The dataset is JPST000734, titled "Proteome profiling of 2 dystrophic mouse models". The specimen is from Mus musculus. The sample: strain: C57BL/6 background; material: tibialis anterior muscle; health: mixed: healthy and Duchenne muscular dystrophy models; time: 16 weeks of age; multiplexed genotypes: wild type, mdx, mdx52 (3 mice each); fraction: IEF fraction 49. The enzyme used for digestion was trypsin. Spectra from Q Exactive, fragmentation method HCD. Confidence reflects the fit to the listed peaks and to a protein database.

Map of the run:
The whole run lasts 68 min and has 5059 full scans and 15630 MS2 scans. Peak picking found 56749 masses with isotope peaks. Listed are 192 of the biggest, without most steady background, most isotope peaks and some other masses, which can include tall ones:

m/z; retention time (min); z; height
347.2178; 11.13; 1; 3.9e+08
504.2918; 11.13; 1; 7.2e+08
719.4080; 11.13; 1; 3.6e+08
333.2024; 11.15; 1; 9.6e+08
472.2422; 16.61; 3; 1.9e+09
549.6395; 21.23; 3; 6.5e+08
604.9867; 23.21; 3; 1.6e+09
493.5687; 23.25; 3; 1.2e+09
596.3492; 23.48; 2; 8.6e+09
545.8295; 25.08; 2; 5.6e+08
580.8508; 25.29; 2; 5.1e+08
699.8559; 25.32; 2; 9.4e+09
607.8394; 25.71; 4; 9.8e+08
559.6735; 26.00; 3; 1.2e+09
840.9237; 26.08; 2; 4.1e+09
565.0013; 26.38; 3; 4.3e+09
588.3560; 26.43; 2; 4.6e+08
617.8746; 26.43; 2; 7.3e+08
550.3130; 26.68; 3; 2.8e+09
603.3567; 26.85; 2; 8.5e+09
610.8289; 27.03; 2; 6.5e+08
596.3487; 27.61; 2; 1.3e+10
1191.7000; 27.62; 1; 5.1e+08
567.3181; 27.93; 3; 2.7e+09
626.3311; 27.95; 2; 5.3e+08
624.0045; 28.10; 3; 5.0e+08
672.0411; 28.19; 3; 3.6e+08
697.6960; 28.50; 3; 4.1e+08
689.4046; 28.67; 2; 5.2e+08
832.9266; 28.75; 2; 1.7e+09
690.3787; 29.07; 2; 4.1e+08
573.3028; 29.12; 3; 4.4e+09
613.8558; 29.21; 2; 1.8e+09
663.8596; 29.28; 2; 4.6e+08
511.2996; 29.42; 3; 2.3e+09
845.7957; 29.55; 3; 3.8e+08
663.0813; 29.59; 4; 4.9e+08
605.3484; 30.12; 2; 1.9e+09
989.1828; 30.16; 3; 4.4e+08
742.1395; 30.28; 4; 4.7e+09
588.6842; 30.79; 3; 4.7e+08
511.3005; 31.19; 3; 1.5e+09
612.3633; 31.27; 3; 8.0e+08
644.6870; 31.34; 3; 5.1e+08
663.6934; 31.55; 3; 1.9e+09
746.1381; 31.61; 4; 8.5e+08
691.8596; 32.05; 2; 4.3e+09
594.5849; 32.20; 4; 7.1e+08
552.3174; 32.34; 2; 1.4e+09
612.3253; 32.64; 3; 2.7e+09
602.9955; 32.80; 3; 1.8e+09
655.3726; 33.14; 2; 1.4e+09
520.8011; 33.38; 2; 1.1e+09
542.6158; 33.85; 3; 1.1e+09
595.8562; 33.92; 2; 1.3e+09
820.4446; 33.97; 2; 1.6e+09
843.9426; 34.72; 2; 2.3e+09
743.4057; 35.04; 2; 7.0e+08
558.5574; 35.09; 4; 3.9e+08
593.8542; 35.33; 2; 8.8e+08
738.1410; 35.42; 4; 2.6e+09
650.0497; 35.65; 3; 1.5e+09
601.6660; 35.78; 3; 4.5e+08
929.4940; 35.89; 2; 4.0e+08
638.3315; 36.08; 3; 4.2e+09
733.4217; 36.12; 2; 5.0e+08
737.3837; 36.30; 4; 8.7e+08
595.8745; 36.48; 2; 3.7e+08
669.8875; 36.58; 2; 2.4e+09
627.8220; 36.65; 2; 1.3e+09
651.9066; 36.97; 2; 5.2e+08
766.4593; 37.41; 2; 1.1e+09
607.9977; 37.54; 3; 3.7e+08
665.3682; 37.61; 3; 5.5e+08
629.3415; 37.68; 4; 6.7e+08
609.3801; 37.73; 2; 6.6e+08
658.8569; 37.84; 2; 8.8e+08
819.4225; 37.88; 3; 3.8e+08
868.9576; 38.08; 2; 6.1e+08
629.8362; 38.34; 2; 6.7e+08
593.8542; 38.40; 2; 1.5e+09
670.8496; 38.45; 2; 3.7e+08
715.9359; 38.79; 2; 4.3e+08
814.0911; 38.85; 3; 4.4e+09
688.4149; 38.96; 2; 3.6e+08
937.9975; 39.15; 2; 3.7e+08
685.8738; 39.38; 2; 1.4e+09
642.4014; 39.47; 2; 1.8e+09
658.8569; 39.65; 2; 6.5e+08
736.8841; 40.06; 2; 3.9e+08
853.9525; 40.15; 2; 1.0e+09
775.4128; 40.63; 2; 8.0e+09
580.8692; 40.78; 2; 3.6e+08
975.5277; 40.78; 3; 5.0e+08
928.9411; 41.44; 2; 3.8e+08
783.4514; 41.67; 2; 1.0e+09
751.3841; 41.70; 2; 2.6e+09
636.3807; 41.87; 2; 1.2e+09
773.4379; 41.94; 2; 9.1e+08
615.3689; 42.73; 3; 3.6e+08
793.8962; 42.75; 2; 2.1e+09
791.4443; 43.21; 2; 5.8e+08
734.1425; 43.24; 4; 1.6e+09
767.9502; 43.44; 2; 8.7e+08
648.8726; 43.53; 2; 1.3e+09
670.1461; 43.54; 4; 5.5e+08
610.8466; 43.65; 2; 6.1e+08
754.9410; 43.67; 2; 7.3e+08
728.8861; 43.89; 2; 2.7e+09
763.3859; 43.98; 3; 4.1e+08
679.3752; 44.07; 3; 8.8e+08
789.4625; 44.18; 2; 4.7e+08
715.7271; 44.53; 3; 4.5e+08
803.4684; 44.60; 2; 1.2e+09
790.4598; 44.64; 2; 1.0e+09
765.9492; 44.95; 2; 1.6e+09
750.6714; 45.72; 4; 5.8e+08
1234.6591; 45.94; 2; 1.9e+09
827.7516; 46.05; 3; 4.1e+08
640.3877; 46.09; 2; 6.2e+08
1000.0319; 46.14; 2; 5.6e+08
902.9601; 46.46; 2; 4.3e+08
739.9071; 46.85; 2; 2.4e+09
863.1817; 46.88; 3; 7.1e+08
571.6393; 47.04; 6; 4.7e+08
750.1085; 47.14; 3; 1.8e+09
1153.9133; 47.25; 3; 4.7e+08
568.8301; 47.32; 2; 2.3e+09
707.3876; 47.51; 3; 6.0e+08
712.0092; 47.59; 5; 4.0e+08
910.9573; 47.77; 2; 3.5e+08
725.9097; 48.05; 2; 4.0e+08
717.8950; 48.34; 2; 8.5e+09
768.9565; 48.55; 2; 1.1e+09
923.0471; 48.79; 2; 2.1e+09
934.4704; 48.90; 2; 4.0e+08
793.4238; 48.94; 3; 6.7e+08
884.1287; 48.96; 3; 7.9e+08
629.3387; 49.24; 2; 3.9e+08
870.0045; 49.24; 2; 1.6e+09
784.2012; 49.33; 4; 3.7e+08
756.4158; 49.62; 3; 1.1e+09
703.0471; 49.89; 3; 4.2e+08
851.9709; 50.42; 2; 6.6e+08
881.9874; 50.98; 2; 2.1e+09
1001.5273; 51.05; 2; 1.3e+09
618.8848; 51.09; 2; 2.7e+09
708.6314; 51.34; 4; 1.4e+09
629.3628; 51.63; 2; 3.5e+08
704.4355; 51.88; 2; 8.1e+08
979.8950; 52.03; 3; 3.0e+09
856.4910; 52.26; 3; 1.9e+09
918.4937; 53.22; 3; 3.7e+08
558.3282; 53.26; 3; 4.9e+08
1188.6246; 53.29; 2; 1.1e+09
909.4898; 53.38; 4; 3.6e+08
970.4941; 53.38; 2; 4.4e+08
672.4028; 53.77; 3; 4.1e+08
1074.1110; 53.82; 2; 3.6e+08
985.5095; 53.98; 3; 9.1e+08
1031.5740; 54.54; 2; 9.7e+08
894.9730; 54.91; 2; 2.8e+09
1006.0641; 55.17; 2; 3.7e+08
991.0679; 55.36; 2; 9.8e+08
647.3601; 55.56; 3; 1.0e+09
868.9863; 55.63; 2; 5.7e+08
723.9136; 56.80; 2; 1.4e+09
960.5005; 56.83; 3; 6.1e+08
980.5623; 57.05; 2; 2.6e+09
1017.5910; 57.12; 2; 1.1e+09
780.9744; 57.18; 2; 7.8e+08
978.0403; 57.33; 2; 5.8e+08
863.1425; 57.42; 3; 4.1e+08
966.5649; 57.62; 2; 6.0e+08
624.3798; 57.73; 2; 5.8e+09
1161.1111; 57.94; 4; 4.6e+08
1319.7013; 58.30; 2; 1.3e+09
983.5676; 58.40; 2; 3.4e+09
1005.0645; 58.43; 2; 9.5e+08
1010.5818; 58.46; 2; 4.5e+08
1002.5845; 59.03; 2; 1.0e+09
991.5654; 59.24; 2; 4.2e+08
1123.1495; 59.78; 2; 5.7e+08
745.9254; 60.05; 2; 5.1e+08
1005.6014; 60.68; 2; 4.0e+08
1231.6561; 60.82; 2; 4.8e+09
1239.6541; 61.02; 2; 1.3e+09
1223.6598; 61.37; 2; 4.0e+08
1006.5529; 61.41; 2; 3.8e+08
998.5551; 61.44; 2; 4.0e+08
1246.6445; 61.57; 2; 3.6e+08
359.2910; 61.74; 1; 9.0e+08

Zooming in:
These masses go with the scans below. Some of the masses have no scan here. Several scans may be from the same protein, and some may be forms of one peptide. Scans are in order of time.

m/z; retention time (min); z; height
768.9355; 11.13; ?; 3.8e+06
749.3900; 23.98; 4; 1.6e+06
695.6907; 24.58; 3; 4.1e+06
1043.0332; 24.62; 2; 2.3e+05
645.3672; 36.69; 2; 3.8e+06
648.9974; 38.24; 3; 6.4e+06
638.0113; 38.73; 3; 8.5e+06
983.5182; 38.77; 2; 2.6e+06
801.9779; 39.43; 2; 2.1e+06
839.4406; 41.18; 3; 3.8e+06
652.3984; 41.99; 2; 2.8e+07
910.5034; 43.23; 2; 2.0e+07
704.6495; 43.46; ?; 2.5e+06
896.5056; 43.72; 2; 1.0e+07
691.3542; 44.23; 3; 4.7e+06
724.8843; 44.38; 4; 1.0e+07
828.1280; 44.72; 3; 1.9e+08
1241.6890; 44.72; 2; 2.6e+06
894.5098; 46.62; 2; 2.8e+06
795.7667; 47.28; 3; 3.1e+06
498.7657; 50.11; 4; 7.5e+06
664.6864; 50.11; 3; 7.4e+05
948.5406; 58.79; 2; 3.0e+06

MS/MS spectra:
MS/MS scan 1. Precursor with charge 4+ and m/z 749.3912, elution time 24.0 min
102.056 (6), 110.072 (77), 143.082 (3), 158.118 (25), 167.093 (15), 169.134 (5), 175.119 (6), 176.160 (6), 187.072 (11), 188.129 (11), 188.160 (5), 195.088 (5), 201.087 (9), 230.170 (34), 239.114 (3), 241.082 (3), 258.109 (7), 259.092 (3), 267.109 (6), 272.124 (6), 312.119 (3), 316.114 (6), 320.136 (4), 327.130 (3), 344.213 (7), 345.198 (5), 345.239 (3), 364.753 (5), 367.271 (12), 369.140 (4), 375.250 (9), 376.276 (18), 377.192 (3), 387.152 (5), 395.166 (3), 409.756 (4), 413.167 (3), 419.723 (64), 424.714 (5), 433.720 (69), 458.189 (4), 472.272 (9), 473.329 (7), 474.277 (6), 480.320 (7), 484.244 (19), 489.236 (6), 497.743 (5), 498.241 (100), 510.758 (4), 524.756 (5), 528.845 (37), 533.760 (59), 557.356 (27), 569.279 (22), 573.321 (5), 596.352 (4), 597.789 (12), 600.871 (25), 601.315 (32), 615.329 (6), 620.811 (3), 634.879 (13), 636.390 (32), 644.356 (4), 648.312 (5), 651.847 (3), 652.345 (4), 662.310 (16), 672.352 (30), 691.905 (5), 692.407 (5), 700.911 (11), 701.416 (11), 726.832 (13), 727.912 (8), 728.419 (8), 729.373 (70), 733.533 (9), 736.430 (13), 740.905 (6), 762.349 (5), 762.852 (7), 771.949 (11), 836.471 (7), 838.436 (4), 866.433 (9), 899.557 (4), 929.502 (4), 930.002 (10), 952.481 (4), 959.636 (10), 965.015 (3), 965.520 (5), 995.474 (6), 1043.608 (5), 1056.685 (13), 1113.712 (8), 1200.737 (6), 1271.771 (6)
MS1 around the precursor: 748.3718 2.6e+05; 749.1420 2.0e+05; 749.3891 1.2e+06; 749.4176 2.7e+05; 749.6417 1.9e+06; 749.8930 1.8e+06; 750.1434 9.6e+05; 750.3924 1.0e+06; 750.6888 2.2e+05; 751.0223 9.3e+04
Matched peaks:
mz,ion
498.241,b7 2+
110.072,immonium H
729.373,b5
433.720,b6 2+
533.760,b8 2+
528.845,y5 2+
230.170,cleaved tag
601.315,b3
636.390,y8 2+
672.352,b4
557.356,y6 2+
600.871,y7 2+
569.279,b9 2+
376.276,y1
662.310,b11 2+
167.093,int GH-CO
726.832,b12 2+
736.430,y10 2+
1056.685,y5
597.789,b10 2+
367.271,y2 2+
701.416,y9 2+ isotope
700.911,y9 2+
771.949,y11 2+
187.072,int GE
959.636,y4
930.002,y14 2+ isotope
201.087,int EA
733.533,y2
472.272,b2
866.433,b6
1113.712,y6
728.419,y10-NH3 2+ isotope
727.912,y10-NH3 2+
344.213,b1
836.471,y12 2+
480.320,y4 2+
762.852,b13 2+ isotope
258.109,int QE
272.124,int EAA
1200.737,y7
316.114,int GEE
102.056,immonium E
489.236,b7-H2O 2+
267.109,int HE
995.474,b7
1271.771,y8
573.321,a3
965.520,y15 2+ isotope
387.152,int AGEE
692.407,y9-H2O 2+ isotope
691.905,y9-H2O 2+
195.088,int GH
424.714,b6-H2O 2+
762.349,b13 2+
524.756,b8-H2O 2+
929.502,y14 2+
644.356,a4
838.436,a6
965.015,y15 2+
395.166,int EAGH
143.082,int AA
259.092,int EE
239.114,int HE-CO
241.082,int EE-H2O
Possible peptides:
* (tmt)-NQEAGHEAAGEEAAEASGPPEK(tmt)K(tmt) [99%]

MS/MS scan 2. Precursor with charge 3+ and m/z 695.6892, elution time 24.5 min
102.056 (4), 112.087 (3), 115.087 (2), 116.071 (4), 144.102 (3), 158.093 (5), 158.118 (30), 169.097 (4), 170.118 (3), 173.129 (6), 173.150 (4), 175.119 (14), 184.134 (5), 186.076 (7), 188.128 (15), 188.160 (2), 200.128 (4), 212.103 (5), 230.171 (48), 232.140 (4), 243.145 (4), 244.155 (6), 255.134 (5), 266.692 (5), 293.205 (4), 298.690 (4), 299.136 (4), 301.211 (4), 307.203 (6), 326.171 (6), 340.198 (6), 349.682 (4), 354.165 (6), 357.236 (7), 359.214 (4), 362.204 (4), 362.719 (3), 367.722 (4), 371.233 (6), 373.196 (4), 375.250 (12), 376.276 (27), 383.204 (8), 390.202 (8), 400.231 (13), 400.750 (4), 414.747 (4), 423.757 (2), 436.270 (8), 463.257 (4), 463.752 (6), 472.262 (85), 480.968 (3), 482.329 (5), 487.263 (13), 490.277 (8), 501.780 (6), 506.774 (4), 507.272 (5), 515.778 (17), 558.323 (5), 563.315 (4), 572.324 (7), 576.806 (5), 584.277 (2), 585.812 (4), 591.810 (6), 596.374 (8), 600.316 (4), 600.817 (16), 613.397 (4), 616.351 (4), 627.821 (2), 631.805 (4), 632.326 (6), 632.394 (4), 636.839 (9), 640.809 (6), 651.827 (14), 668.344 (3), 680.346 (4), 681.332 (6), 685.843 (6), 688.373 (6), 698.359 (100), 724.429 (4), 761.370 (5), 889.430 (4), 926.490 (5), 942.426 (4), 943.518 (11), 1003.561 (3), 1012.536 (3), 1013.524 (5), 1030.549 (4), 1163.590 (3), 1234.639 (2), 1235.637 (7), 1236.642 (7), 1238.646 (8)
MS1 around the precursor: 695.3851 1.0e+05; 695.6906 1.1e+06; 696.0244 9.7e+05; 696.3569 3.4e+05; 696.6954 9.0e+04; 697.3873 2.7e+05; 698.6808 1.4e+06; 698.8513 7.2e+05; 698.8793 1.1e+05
Matched peaks:
mz,ion
698.359,y7
472.262,b6 2+
230.171,cleaved tag
515.778,b7 2+
175.119,y1
400.231,y4
487.263,y5
943.518,b6
636.839,b9 2+
383.204,y4-NH3
596.374,b3-NH3
572.324,b8 2+
307.203,b3 2+
463.752,b6-NH3 2+
685.843,b10-NH3 2+
681.332,y7-NH3
371.233,b4 2+
212.103,int PN
482.329,b2-NH3
926.490,b6-NH3
1013.524,b7-NH3
158.093,y1-NH3
1030.549,b7
724.429,b4-NH3
349.682,y7 2+
680.346,y7-H2O
942.426,y9
613.397,b3
232.140,y2
299.136,int PNS
563.315,b8-H2O 2+
102.056,immonium E
463.257,b6-H2O 2+
506.774,b7-H2O 2+
298.690,b3-NH3 2+
414.747,b5 2+
169.097,int PA
112.087,immonium R-NH3
362.719,b4-NH3 2+
1012.536,b7-H2O
584.277,y6-NH3
Possible peptides:
* (tmt)-RLNQSDSIEDPNSPAGR [99%]

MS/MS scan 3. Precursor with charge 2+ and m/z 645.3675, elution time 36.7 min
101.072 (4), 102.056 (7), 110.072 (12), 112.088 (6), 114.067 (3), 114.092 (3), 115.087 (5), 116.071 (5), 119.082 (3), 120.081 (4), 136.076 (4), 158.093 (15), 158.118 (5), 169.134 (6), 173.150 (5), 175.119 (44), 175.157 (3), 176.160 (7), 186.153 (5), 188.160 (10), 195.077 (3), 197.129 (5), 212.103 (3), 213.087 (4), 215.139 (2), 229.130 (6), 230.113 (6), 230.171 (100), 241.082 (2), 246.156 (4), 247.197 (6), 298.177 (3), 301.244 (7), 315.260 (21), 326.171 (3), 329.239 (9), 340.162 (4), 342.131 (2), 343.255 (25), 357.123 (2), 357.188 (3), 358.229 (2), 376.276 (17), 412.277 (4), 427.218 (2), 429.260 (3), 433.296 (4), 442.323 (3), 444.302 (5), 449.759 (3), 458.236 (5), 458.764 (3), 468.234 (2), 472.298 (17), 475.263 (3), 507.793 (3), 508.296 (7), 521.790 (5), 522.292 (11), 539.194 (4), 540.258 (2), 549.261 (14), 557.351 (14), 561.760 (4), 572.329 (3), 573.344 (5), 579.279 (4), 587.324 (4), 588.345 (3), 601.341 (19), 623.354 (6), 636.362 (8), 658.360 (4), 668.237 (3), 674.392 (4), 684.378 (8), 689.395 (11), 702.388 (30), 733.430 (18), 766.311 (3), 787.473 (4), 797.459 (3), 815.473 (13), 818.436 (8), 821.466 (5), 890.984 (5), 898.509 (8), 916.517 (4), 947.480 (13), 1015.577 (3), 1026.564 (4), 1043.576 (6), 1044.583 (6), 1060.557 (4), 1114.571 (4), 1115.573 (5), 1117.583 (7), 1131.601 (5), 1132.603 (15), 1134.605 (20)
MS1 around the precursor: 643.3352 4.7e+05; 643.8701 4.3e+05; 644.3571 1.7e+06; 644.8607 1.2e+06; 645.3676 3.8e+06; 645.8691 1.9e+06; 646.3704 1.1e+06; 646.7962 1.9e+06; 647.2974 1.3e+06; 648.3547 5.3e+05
Matched peaks:
mz,ion
230.171,cleaved tag
175.119,y1
702.388,b4
343.255,b1
315.260,a1
601.341,b3
472.298,b2
158.093,y1-NH3
947.480,y8
815.473,b5
689.395,y6
636.362,p-H2O 2+
898.509,b6-H2O
684.378,b4-H2O
818.436,y7
102.056,immonium E
1044.583,b7
229.130,y2-NH3
112.088,immonium R-NH3
444.302,a2
458.236,y4-NH3
573.344,a3
674.392,a4
1026.564,b7-H2O
246.156,y2
916.517,b6
787.473,a5
101.072,immonium Q
357.188,y3-NH3
588.345,y5
475.263,y4
797.459,b5-H2O
Possible peptides:
* (tmt)-LEETITQAR [99%]

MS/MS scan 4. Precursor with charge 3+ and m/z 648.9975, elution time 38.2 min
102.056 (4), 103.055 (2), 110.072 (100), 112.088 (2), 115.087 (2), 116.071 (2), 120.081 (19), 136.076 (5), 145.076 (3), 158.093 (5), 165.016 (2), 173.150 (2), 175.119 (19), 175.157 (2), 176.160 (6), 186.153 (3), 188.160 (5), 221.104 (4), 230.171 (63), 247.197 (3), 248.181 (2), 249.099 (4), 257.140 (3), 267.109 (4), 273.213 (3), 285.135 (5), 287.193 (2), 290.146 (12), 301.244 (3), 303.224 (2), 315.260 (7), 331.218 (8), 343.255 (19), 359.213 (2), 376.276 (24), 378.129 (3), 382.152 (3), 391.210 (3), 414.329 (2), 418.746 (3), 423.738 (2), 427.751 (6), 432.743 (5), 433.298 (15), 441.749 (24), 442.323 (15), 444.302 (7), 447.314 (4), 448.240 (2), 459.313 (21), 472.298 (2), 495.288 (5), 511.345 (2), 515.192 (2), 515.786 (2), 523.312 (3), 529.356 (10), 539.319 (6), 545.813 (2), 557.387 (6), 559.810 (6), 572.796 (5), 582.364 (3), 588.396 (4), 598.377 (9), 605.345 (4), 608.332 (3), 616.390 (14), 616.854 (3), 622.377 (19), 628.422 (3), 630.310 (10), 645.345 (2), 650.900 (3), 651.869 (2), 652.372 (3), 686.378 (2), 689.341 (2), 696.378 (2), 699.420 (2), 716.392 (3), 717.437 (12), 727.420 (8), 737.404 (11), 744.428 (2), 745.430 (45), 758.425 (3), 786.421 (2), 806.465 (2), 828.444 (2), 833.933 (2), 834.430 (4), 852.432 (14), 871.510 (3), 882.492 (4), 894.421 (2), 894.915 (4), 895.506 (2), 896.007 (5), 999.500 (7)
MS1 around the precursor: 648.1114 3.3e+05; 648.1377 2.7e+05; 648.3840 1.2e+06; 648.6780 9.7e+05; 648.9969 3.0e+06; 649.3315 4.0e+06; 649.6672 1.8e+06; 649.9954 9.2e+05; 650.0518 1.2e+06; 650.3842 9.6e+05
Matched peaks:
mz,ion
110.072,immonium H
230.171,cleaved tag
745.430,b5
441.749,b6 2+
376.276,y1
459.313,y2-CH4SO
343.255,b1
120.081,immonium F
622.377,y3-CH4SO
442.323,b2
852.432,y5-CH4SO
616.390,b4
717.437,a5
737.404,y4-CH4SO
630.310,b9 2+
529.356,b3
598.377,b4-H2O
727.420,b5-H2O
315.260,a1
999.500,y6-CH4SO
432.743,b6-H2O 2+
136.076,immonium Y
285.135,int HF
572.796,b8 2+
102.056,immonium E
882.492,b6
267.109,int EH
588.396,a4
249.099,int EH-H2O
257.140,int HF-CO
523.312,y2
378.129,int FDD
686.378,y3
414.329,a2
511.345,b3-H2O
515.192,int HFDD
Possible peptides:
* (tmt)-LVSSEHFDDYM(ox)K(tmt) [99%]

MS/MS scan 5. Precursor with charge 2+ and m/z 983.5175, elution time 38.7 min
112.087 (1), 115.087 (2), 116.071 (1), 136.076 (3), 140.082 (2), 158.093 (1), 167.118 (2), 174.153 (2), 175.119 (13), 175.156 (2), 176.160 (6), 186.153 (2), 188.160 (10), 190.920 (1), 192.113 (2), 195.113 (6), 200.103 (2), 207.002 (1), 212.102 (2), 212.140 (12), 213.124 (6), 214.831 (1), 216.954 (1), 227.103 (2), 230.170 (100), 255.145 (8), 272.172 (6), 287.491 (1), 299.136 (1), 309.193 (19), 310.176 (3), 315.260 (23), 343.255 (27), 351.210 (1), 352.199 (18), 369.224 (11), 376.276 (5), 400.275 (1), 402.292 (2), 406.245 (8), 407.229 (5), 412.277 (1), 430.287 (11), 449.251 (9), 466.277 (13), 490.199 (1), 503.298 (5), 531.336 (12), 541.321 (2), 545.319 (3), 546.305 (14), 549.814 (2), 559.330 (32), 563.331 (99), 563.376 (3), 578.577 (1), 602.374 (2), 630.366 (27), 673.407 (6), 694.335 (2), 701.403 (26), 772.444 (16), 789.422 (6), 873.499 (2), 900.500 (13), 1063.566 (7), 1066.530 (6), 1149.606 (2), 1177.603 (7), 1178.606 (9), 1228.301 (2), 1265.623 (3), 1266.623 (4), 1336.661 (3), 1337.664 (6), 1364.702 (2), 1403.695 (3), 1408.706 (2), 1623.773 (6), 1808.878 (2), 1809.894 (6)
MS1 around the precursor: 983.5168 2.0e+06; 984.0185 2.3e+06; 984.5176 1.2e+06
Matched peaks:
mz,ion
230.170,cleaved tag
563.331,y5
559.330,b3
343.255,b1
630.366,b4
701.403,b5
315.260,a1
352.199,y3-NH3
772.444,b6
546.305,y5-NH3
175.119,y1
466.277,y4
900.500,b7
531.336,a3
369.224,y3
430.287,b2
449.251,y4-NH3
1178.606,b9 isotope
255.145,y2-NH3
1063.566,b8
1177.603,b9
195.113,int PP
1066.530,y9
272.172,y2
1623.773,y15
789.422,y7
673.407,a5
1336.661,y12
1403.695,b11
1265.623,y11
136.076,immonium Y
200.103,int AQ
227.103,int PE
402.292,a2
602.374,a4
167.118,int PP-CO
541.321,b3-H2O
212.102,int NP
1149.606,a9
412.277,b2-H2O
158.093,y1-NH3
112.087,immonium R-NH3
Possible peptides:
* (tmt)-ISEAAAQYNPEPPPPR [99%]

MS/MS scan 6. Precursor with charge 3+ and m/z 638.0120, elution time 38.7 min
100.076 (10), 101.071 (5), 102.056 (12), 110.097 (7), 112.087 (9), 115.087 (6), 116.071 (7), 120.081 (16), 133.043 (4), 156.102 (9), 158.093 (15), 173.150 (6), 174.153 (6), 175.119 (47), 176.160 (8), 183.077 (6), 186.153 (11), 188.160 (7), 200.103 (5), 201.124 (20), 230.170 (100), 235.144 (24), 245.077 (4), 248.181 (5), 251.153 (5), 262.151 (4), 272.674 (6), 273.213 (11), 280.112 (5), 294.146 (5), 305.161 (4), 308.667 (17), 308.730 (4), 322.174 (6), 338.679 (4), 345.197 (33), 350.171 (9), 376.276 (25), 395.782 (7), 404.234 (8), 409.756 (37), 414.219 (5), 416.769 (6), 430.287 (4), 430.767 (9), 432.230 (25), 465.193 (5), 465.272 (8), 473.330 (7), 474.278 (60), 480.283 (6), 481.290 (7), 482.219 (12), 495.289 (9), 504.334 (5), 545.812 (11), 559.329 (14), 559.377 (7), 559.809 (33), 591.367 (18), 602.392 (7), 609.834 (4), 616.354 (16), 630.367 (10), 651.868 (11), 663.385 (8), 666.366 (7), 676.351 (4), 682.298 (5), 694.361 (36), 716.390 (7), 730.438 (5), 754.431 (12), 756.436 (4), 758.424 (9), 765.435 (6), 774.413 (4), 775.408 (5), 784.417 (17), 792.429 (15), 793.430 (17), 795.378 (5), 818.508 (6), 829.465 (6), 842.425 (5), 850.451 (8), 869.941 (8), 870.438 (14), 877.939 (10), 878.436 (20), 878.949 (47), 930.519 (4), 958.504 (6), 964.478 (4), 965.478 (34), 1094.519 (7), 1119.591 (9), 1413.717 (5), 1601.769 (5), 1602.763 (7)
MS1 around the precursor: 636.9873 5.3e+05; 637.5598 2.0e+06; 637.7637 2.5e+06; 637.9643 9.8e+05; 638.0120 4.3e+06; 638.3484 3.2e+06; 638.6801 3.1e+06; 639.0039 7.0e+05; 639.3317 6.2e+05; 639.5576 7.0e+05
Matched peaks:
mz,ion
230.170,cleaved tag
474.278,y6 2+
175.119,y1
409.756,y5 2+
694.361,b4
965.478,b6
345.197,b1
432.230,b2
784.417,y11 2+
158.093,y1-NH3
102.056,immonium E
350.171,int SYV
112.087,immonium R-NH3
465.272,y6-H2O 2+
404.234,a2
850.451,b5
1094.519,b7
602.392,y3-NH3
666.366,a4
818.508,y5
775.408,y11-H2O 2+
101.071,immonium Q
730.438,y4-NH3
414.219,b2-H2O
676.351,b4-H2O
930.519,y6-NH3
609.834,y8 2+
Possible peptides:
* (tmt)-DSYVRDEAQSK(tmt)R [75%]

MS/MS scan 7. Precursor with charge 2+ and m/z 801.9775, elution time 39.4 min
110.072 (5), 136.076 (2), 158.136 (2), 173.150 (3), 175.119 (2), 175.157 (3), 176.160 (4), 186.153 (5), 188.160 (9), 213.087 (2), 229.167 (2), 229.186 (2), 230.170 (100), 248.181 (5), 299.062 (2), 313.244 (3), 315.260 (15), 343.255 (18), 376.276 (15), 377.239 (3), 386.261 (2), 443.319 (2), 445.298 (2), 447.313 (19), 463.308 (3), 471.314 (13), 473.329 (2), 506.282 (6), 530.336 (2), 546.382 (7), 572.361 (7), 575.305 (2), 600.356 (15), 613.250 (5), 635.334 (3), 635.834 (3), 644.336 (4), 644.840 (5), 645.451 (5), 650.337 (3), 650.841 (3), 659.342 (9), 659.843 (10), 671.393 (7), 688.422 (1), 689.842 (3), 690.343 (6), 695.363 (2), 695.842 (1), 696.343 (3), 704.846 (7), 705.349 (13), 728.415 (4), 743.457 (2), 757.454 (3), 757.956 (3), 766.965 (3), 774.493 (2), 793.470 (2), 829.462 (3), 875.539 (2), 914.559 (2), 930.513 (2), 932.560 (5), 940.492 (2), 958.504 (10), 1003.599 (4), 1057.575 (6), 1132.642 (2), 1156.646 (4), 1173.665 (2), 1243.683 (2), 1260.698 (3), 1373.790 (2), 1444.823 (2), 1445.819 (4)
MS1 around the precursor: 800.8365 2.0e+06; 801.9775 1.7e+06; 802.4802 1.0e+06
Matched peaks:
mz,ion
230.170,cleaved tag
447.313,y2
343.255,b1
315.260,a1
600.356,b3
471.314,b2
958.504,b7
546.382,y3
671.393,b4
572.361,a3
1057.575,b8
645.451,y4
932.560,y7
1156.646,b9
1003.599,y8
728.415,b5
757.956,b10 2+ isotope
829.462,b6
1260.698,y10
757.454,b10 2+
914.559,y7-H2O
443.319,a2
940.492,b7-H2O
930.513,a7
793.470,p-NH3 2+
1132.642,y9
1243.683,y10-NH3
774.493,y5
875.539,y6
Possible peptides:
* (tmt)-IQEAGTEVVK(tmt)A [99%]

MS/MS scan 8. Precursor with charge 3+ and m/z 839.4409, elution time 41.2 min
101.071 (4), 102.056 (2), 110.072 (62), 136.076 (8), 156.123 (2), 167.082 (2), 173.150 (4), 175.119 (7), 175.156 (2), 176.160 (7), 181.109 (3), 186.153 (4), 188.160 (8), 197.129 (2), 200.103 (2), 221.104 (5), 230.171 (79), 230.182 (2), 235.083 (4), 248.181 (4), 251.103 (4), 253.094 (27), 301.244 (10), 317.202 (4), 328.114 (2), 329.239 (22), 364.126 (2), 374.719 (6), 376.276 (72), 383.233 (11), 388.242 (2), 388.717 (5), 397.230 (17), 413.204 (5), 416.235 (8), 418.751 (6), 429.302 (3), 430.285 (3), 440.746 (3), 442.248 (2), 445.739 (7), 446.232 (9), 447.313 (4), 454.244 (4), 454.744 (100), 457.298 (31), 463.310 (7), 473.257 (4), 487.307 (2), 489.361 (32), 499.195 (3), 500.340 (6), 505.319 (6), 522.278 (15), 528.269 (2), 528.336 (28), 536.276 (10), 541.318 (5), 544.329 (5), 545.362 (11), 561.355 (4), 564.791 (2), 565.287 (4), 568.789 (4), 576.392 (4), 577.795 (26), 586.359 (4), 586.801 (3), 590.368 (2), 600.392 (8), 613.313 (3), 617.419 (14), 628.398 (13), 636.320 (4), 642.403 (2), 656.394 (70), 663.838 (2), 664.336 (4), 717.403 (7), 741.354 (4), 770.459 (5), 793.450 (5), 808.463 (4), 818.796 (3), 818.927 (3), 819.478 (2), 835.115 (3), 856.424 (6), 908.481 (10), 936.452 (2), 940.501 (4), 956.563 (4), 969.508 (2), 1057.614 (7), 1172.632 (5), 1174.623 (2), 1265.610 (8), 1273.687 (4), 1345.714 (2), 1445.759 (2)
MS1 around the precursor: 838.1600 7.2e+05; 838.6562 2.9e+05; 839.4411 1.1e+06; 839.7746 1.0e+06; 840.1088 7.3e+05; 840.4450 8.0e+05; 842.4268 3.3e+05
Matched peaks:
mz,ion
454.744,b6 2+
230.171,cleaved tag
376.276,y1
656.394,b4
110.072,immonium H
489.361,y2
457.298,b2
528.336,b3
253.094,int HD
577.795,b8-H2O 2+
329.239,b1
397.230,b5 2+
617.419,y3
628.398,a4
908.481,b6
536.276,b7 2+
301.244,a1
446.232,b6-NH3 2+
136.076,immonium Y
600.392,y3-NH3
1057.614,y7
445.739,b6-H2O 2+
500.340,a3
388.717,b5-NH3 2+
793.450,b5
1172.632,y8
1273.687,y9
956.563,y6
101.071,immonium Q
586.801,b8 2+
613.313,b9-H2O 2+
429.302,a2
200.103,int QA
663.838,b10-H2O 2+
328.114,int TD(-h2o)E
102.056,immonium E
1445.759,y11
Possible peptides:
* (tmt)-VQAQHDYTATDTD(-h2o)ELQLK(tmt) [60%]
* (tmt)-VQAQHDYT(-h2o)ATDTDELQLK(tmt) [10%]
* (tmt)-VQAQHDYTATDTDE(-h2o)LQLK(tmt) [10%]
The site of the modification is ambiguous.

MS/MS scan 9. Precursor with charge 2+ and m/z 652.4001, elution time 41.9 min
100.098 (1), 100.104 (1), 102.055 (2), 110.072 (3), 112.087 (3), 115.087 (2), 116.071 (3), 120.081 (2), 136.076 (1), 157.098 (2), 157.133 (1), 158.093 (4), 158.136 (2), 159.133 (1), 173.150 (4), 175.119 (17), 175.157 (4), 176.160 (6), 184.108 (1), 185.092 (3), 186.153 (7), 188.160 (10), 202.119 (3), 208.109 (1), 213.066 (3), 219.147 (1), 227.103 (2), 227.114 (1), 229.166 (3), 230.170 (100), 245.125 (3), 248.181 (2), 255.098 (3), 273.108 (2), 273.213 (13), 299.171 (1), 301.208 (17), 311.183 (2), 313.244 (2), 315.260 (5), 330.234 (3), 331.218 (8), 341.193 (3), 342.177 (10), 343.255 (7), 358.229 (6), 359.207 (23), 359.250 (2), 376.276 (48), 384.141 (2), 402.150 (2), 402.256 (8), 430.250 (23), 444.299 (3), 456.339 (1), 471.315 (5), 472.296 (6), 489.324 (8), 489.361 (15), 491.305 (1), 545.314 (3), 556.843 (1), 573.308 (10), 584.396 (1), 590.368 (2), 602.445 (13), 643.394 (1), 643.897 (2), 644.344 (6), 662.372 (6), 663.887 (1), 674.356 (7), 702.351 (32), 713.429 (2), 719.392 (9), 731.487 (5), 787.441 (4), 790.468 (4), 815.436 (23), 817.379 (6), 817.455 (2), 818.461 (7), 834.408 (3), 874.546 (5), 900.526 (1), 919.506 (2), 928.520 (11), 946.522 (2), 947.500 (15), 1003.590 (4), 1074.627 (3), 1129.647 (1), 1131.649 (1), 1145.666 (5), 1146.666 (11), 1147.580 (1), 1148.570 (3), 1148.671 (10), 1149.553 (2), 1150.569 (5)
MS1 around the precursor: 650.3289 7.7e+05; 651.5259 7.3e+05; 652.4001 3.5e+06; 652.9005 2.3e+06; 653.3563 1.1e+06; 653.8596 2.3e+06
Matched peaks:
mz,ion
230.170,cleaved tag
376.276,y1
702.351,b4
815.436,b5
430.250,b2
301.208,b1
489.361,y2
273.213,a1
602.445,y3
928.520,b6
573.308,b3
402.256,a2
674.356,a4
874.546,y5
731.487,y4
787.441,a5
1003.590,y6
545.314,a3
102.055,immonium E
643.897,p-H2O 2+ isotope
402.150,int EE(me)E
384.141,int EE(me)E-H2O
359.250,y1-NH3
900.526,a6
643.394,p-H2O 2+
Possible peptides:
* (tmt)-AEE(me)ELIK(tmt) [90%]

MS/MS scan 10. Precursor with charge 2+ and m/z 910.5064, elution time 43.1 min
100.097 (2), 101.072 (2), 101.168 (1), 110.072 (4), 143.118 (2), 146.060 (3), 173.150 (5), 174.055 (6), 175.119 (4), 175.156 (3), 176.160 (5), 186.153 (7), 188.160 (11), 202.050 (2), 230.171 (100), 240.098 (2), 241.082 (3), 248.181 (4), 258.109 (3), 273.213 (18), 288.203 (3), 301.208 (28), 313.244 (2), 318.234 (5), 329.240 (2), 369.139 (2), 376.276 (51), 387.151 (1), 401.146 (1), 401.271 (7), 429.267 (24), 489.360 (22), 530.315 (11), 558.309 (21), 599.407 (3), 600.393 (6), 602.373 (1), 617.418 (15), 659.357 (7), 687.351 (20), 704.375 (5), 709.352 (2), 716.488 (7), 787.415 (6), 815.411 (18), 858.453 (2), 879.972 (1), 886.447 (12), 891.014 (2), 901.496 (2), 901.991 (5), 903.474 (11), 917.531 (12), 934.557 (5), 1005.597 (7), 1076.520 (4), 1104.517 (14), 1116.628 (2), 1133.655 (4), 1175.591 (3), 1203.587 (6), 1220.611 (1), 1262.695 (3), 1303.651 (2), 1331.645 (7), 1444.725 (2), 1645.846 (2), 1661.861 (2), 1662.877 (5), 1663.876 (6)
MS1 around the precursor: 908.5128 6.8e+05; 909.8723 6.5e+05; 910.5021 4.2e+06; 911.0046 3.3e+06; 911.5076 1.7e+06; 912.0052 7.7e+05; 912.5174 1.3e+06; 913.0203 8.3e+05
Matched peaks:
mz,ion
230.171,cleaved tag
376.276,y1
301.208,b1
429.267,b2
489.360,y2
558.309,b3
687.351,b4
815.411,b5
273.213,a1
617.418,y3
1104.517,b7
886.447,b6
917.531,y5-NH3
530.315,a3
659.357,a4
401.271,a2
716.488,y4
1331.645,b9
1005.597,y6
600.393,y3-NH3
787.415,a5
1203.587,b8
901.991,p-NH3 2+
934.557,y5
1076.520,a7
1133.655,y7
599.407,y3-H2O
258.109,int QE
1175.591,a8
1262.695,y8
240.098,int QE-H2O
1444.725,b10
101.072,immonium Q
901.496,p-H2O 2+
1116.628,y7-NH3
858.453,a6
1303.651,a9
369.139,int QEE-H2O
387.151,int QEE
Possible peptides:
* (tmt)-AQEEQAW(diox)VQLK(tmt) [90%]

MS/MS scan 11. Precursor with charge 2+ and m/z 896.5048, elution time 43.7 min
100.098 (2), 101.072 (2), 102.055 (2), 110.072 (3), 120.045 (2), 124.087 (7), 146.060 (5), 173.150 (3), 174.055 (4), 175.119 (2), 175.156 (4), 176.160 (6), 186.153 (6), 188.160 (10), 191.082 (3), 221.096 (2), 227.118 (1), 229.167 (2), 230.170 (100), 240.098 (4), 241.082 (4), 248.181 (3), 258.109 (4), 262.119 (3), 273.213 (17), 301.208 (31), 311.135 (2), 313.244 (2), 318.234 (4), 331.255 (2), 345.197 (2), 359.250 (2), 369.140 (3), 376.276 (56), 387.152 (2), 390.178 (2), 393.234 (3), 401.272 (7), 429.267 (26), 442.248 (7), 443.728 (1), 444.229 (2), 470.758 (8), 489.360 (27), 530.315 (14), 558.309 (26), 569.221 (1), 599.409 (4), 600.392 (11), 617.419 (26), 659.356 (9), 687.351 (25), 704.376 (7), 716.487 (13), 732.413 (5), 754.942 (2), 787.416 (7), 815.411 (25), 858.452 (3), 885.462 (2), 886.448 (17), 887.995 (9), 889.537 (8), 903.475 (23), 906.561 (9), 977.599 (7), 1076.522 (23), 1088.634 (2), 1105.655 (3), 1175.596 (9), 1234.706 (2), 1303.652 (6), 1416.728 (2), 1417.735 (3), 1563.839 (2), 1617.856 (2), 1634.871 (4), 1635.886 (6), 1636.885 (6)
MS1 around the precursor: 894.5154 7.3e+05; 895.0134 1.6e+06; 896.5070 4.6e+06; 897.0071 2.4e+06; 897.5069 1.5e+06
Against scan 10, the neutral mass is about 28.00 Da lighter. Shared peaks include that scan's b3, b4, b5, b6, y1, y2, y3 and y4. Shifted by that mass: scan 10's b7 to 1076.522, b8 to 1175.596, b9 to 1303.652, b10 to 1416.728, y5 to 906.561.
Matched peaks:
mz,ion
230.170,cleaved tag
376.276,y1
301.208,b1
489.360,y2
429.267,b2
558.309,b3
617.419,y3
815.411,b5
687.351,b4
1076.522,b7
273.213,a1
886.448,b6
530.315,a3
716.487,y4
600.392,y3-NH3
906.561,y5
887.995,p-NH3 2+
659.356,a4
1175.596,b8
889.537,y5-NH3
401.272,a2
977.599,y6
787.416,a5
1303.652,b9
599.409,y3-H2O
240.098,int QE-H2O
258.109,int QE
262.119,int AW(kyn)
1105.655,y7
369.140,int QEE-H2O
1417.735,b10 isotope
858.452,a6
101.072,immonium Q
359.250,y1-NH3
1416.728,b10
102.055,immonium E
387.152,int QEE
1088.634,y7-NH3
1234.706,y8
390.178,int QAW(kyn)
Possible peptides:
* (tmt)-AQEEQAW(kyn)VQLK(tmt) [90%]

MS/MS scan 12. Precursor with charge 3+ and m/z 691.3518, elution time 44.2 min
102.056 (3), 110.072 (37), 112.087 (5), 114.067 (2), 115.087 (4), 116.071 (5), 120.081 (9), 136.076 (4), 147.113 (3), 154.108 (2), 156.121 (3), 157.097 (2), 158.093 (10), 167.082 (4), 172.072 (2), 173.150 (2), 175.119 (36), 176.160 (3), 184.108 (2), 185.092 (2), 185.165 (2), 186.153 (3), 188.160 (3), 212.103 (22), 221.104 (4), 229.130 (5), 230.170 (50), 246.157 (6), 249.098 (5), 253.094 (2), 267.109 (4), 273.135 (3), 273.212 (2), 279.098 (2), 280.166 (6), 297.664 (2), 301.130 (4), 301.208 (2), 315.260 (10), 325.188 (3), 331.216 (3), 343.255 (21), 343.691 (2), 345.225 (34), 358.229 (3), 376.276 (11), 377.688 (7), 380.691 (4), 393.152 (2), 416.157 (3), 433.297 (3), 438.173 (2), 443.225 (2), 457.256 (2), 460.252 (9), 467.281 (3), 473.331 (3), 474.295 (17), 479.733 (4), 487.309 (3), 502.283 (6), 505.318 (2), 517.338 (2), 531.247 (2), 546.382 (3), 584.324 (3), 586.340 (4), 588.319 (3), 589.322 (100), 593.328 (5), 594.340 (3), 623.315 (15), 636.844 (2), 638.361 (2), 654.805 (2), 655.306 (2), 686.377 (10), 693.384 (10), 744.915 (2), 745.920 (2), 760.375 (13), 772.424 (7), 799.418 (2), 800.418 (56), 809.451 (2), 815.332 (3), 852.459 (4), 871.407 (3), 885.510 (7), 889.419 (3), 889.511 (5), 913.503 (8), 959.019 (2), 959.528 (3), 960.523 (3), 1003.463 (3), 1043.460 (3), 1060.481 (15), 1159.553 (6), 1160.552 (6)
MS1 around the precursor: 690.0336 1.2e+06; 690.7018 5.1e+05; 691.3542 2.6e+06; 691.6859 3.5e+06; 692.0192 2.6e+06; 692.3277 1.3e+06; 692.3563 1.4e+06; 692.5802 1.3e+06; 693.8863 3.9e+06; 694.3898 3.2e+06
Matched peaks:
mz,ion
589.322,b3
800.418,b5
230.170,cleaved tag
110.072,immonium H
175.119,y1
345.225,y3
212.103,int PN
343.255,b1
474.295,b2
623.315,y5
1060.481,y9
760.375,y6
315.260,a1
158.093,y1-NH3
686.377,b4
460.252,y4
913.503,b6
885.510,a6
772.424,a5
1160.552,y10 isotope
246.157,y2
1159.553,y10
249.098,int EH-H2O
112.087,immonium R-NH3
229.130,y2-NH3
267.109,int EH
136.076,immonium Y
380.691,y6 2+
301.130,int HY
1043.460,y9-NH3
416.157,int HYD
889.419,y7
1003.463,y8
325.188,int PNI
871.407,y7-H2O
273.135,int HY-CO
102.056,immonium E
157.097,int VG
438.173,int GNEH
443.225,y4-NH3
172.072,int GN
279.098,int YD
184.108,int PN-CO
Possible peptides:
* (tmt)-IMDPNIVGNEHYDVAR [99%]

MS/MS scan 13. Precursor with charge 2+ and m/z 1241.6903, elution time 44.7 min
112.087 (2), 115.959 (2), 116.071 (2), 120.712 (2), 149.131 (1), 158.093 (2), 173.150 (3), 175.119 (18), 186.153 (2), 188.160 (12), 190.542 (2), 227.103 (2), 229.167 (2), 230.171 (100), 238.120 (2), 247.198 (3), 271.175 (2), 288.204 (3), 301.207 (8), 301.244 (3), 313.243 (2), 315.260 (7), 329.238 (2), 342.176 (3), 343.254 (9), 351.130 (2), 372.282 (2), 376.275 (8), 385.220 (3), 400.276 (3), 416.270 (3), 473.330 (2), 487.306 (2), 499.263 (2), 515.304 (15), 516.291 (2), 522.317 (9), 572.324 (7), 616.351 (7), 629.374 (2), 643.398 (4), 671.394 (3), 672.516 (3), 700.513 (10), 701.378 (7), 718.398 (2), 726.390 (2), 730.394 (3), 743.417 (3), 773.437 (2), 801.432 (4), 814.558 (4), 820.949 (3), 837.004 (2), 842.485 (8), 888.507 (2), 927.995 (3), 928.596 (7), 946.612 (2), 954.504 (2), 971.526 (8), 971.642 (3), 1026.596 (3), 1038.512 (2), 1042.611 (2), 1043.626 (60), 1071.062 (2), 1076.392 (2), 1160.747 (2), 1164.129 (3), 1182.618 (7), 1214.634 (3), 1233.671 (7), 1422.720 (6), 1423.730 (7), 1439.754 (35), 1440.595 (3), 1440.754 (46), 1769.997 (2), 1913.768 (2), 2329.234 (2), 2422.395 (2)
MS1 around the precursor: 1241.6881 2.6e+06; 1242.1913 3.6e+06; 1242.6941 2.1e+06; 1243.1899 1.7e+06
Matched peaks:
mz,ion
230.171,cleaved tag
1043.626,b5
1440.754,y12 isotope
1439.754,y12
175.119,y1
700.513,b2
343.254,b1
842.485,y7
971.526,y8
315.260,a1
928.596,b4
701.378,int K(tmt)NND
1423.730,y12-NH3 isotope
1422.720,y12-NH3
814.558,b3
743.417,y6
820.949,b10 2+
288.204,y2
385.220,y3-NH3
1026.596,b5-NH3
342.176,int NLN
672.516,a2
954.504,y8-NH3
629.374,y5
516.291,y4
726.390,y6-NH3
499.263,y4-NH3
158.093,y1-NH3
112.087,immonium R-NH3
271.175,y2-NH3
Possible peptides:
* (tmt)-IK(tmt)NNDPELEEVNLNNIR [99%]

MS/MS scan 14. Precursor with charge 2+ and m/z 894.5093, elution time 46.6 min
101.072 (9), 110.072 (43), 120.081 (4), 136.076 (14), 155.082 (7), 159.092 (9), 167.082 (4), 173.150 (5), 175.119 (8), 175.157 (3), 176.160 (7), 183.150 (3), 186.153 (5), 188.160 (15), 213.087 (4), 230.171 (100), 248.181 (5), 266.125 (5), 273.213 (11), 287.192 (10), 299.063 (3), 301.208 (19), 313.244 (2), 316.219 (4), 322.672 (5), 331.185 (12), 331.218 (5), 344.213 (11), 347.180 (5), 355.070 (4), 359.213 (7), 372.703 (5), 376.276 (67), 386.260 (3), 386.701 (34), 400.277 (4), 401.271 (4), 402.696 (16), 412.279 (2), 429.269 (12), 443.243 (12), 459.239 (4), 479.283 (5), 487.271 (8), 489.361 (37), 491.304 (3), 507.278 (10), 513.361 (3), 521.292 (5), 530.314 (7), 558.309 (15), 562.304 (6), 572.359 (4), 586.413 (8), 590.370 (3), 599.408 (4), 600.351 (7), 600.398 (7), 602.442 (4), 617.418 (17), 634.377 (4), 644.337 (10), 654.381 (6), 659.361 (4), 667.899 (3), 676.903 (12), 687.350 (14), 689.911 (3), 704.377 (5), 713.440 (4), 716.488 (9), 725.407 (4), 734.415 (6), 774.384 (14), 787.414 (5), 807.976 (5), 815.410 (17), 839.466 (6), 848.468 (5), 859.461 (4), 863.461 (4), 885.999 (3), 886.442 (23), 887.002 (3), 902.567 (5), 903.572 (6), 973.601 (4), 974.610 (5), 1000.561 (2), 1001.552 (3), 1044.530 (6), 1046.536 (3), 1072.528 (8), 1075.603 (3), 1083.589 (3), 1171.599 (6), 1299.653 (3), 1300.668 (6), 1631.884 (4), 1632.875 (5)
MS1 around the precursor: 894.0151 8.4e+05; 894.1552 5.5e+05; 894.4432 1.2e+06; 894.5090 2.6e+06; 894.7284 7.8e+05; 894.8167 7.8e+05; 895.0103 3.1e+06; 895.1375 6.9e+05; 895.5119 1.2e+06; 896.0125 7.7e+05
Compared with scan 11, the neutral mass is about 3.99 Da lighter. Shared peaks include scan 11's b3, b4, b5, b6, y1, y2, y3 and y4. Moved by the same mass: scan 11's b7 to 1072.528, b8 to 1171.599, b9 to 1299.653, y5 to 902.567, y6 to 973.601.
Matched peaks:
mz,ion
230.171,cleaved tag
376.276,y1
489.361,y2
886.442,b6
301.208,b1
815.410,b5
617.418,y3
558.309,b3
687.350,b4
429.269,b2
273.213,a1
159.092,immonium W
716.488,y4
101.072,immonium Q
1072.528,b7
530.314,a3
600.398,y3-NH3
1171.599,b8
1044.530,a7
787.414,a5
902.567,y5
974.610,y6 isotope
659.361,a4
401.271,a2
599.408,y3-H2O
973.601,y6
885.999,p-NH3 2+
1299.653,b9
Possible peptides:
* (tmt)-AQEEQAWVQLK(tmt) [99%]

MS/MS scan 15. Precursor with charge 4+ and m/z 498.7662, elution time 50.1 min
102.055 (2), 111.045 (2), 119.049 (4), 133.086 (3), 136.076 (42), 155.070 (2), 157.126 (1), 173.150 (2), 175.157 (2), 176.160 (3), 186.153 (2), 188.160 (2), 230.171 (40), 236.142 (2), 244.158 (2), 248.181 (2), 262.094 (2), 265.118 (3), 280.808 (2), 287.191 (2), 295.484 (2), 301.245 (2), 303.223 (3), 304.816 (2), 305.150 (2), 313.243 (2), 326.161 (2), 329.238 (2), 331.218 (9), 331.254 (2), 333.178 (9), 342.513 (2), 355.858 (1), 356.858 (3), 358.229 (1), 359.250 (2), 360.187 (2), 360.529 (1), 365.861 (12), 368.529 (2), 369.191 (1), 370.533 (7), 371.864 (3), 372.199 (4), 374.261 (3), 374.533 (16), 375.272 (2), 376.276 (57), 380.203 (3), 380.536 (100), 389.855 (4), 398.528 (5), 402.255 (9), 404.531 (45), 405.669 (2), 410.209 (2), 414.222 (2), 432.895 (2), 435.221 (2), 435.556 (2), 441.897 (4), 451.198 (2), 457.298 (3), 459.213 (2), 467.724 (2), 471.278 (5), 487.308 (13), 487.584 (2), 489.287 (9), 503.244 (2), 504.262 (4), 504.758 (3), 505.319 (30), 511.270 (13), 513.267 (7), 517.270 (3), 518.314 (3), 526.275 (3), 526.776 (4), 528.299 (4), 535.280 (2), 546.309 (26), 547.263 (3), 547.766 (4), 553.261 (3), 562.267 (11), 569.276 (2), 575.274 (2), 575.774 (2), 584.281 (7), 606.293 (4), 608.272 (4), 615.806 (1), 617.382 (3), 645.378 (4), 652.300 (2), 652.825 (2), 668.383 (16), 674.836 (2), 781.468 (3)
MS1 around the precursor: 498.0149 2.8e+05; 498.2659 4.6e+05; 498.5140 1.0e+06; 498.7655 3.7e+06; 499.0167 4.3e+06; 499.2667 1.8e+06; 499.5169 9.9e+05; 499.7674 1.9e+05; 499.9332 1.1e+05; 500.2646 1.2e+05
Matched peaks:
mz,ion
376.276,y1
136.076,immonium Y
230.171,cleaved tag
505.319,y2
546.309,b4
668.383,y3
487.308,y2-H2O
331.218,b1
489.287,b3
402.255,b2
471.278,b3-H2O
645.378,b5
528.299,b4-H2O
518.314,a4
781.468,y4
617.382,a5
303.223,a1
374.261,a2
102.055,immonium E
459.213,y5-NH3 2+
467.724,y5 2+
503.244,y6 2+
359.250,y1-NH3
244.158,y2-H2O 2+
Possible peptides:
* (tmt)-TASGVTQLADIYEK(tmt) with a calcium ion in place of two protons (+37.947 Da); the site is not settled [90%]

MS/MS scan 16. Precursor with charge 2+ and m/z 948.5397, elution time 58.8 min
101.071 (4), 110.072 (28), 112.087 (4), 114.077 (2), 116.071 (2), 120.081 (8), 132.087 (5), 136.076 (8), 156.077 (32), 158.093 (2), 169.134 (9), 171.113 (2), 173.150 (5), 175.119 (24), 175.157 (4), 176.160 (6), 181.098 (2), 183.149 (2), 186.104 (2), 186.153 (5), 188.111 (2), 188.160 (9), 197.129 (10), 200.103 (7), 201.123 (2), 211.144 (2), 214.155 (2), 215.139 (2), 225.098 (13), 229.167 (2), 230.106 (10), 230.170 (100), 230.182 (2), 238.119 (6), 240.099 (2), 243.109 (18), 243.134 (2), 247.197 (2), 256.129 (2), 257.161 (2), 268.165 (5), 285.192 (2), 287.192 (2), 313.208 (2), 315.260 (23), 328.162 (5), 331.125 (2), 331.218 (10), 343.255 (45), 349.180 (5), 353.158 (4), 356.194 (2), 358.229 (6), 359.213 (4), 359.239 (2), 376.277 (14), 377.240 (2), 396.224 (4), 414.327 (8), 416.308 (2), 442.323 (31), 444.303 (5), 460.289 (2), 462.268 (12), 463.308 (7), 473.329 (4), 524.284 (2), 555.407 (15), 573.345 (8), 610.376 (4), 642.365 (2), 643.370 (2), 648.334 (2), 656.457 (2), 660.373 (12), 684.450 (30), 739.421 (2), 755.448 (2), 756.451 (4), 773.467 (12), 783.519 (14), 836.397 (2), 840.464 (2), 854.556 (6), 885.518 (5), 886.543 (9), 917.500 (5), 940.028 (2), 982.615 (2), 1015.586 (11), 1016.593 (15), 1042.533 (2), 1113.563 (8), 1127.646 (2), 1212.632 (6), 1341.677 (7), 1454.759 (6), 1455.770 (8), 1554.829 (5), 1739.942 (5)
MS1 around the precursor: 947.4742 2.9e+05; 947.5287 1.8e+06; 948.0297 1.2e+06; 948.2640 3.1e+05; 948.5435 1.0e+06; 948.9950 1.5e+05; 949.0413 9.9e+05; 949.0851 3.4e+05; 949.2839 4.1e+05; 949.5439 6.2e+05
Matched peaks:
mz,ion
230.170,cleaved tag
343.255,b1
442.323,b2
684.450,b4
110.072,immonium H
175.119,y1
315.260,a1
555.407,b3
783.519,b5
462.268,y4
1455.770,y13 isotope
1113.563,y10
414.327,a2
1341.677,y12
1454.759,y13
854.556,b6
1212.632,y11
112.087,immonium R-NH3
353.158,int AQH(ox)
101.071,immonium Q
257.161,y2-NH3
158.093,y1-NH3
648.334,y6
1042.533,y9
982.615,b7
940.028,p-NH3 2+
656.457,a4
Possible peptides:
* (tmt)-LVLEVAQH(ox)LGESTVR [75%]

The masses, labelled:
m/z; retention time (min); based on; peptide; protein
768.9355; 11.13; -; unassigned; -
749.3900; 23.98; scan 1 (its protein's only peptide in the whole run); (tmt)-NQEAGHEAAGEEAAEASGPPEK(tmt)K(tmt); Lyar (rests on one peptide)
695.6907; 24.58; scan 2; (tmt)-RLNQSDSIEDPNSPAGR; Hook3
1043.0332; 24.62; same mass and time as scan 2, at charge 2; (tmt)-RLNQSDSIEDPNSPAGR; Hook3
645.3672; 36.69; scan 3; (tmt)-LEETITQAR; Cacna2d1
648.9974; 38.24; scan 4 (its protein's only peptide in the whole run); (tmt)-LVSSEHFDDYM(ox)K(tmt); Pmp2 (rests on one peptide)
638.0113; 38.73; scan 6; (tmt)-DSYVRDEAQSK(tmt)R (uncertain); -
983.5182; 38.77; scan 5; (tmt)-ISEAAAQYNPEPPPPR; Capns1
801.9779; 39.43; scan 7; (tmt)-IQEAGTEVVK(tmt)A; Mdh2
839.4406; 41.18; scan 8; (tmt)-VQAQHDYTATDTD(-h2o)ELQLK(tmt) (uncertain); Bin1, if the peptide is right
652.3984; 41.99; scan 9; (tmt)-AEE(me)ELIK(tmt); Bin1 (or a close relative)
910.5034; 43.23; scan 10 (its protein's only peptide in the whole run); (tmt)-AQEEQAW(diox)VQLK(tmt); Mrps26 (rests on one peptide)
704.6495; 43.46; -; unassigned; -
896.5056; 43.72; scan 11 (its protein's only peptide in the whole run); (tmt)-AQEEQAW(kyn)VQLK(tmt); Mrps26 (rests on one peptide)
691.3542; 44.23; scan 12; (tmt)-IMDPNIVGNEHYDVAR; Atp5f1b
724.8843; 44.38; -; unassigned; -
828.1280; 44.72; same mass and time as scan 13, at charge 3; (tmt)-IK(tmt)NNDPELEEVNLNNIR; Tmod1
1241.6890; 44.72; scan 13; (tmt)-IK(tmt)NNDPELEEVNLNNIR; Tmod1
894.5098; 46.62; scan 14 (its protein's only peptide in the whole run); (tmt)-AQEEQAWVQLK(tmt); Mrps26 (rests on one peptide)
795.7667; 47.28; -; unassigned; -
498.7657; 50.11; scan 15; (tmt)-TASGVTQLADIYEK(tmt), carrying a calcium ion in place of two protons (+37.947 Da) at an undetermined site; Cacna2d1
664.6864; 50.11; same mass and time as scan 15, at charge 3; (tmt)-TASGVTQLADIYEK(tmt) plus a calcium ion in place of two protons (+37.947 Da), site not determined; Cacna2d1
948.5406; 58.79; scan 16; (tmt)-LVLEVAQH(ox)LGESTVR (uncertain); Atp5f1b, if the peptide is right

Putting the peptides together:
- Scans 3 and 15: 2 peptides of Voltage-dependent calcium channel subunit alpha-2/delta-1 (Cacna2d1, O08532). These scans cover residues 50-63 and 635-643 of its 1103 residues.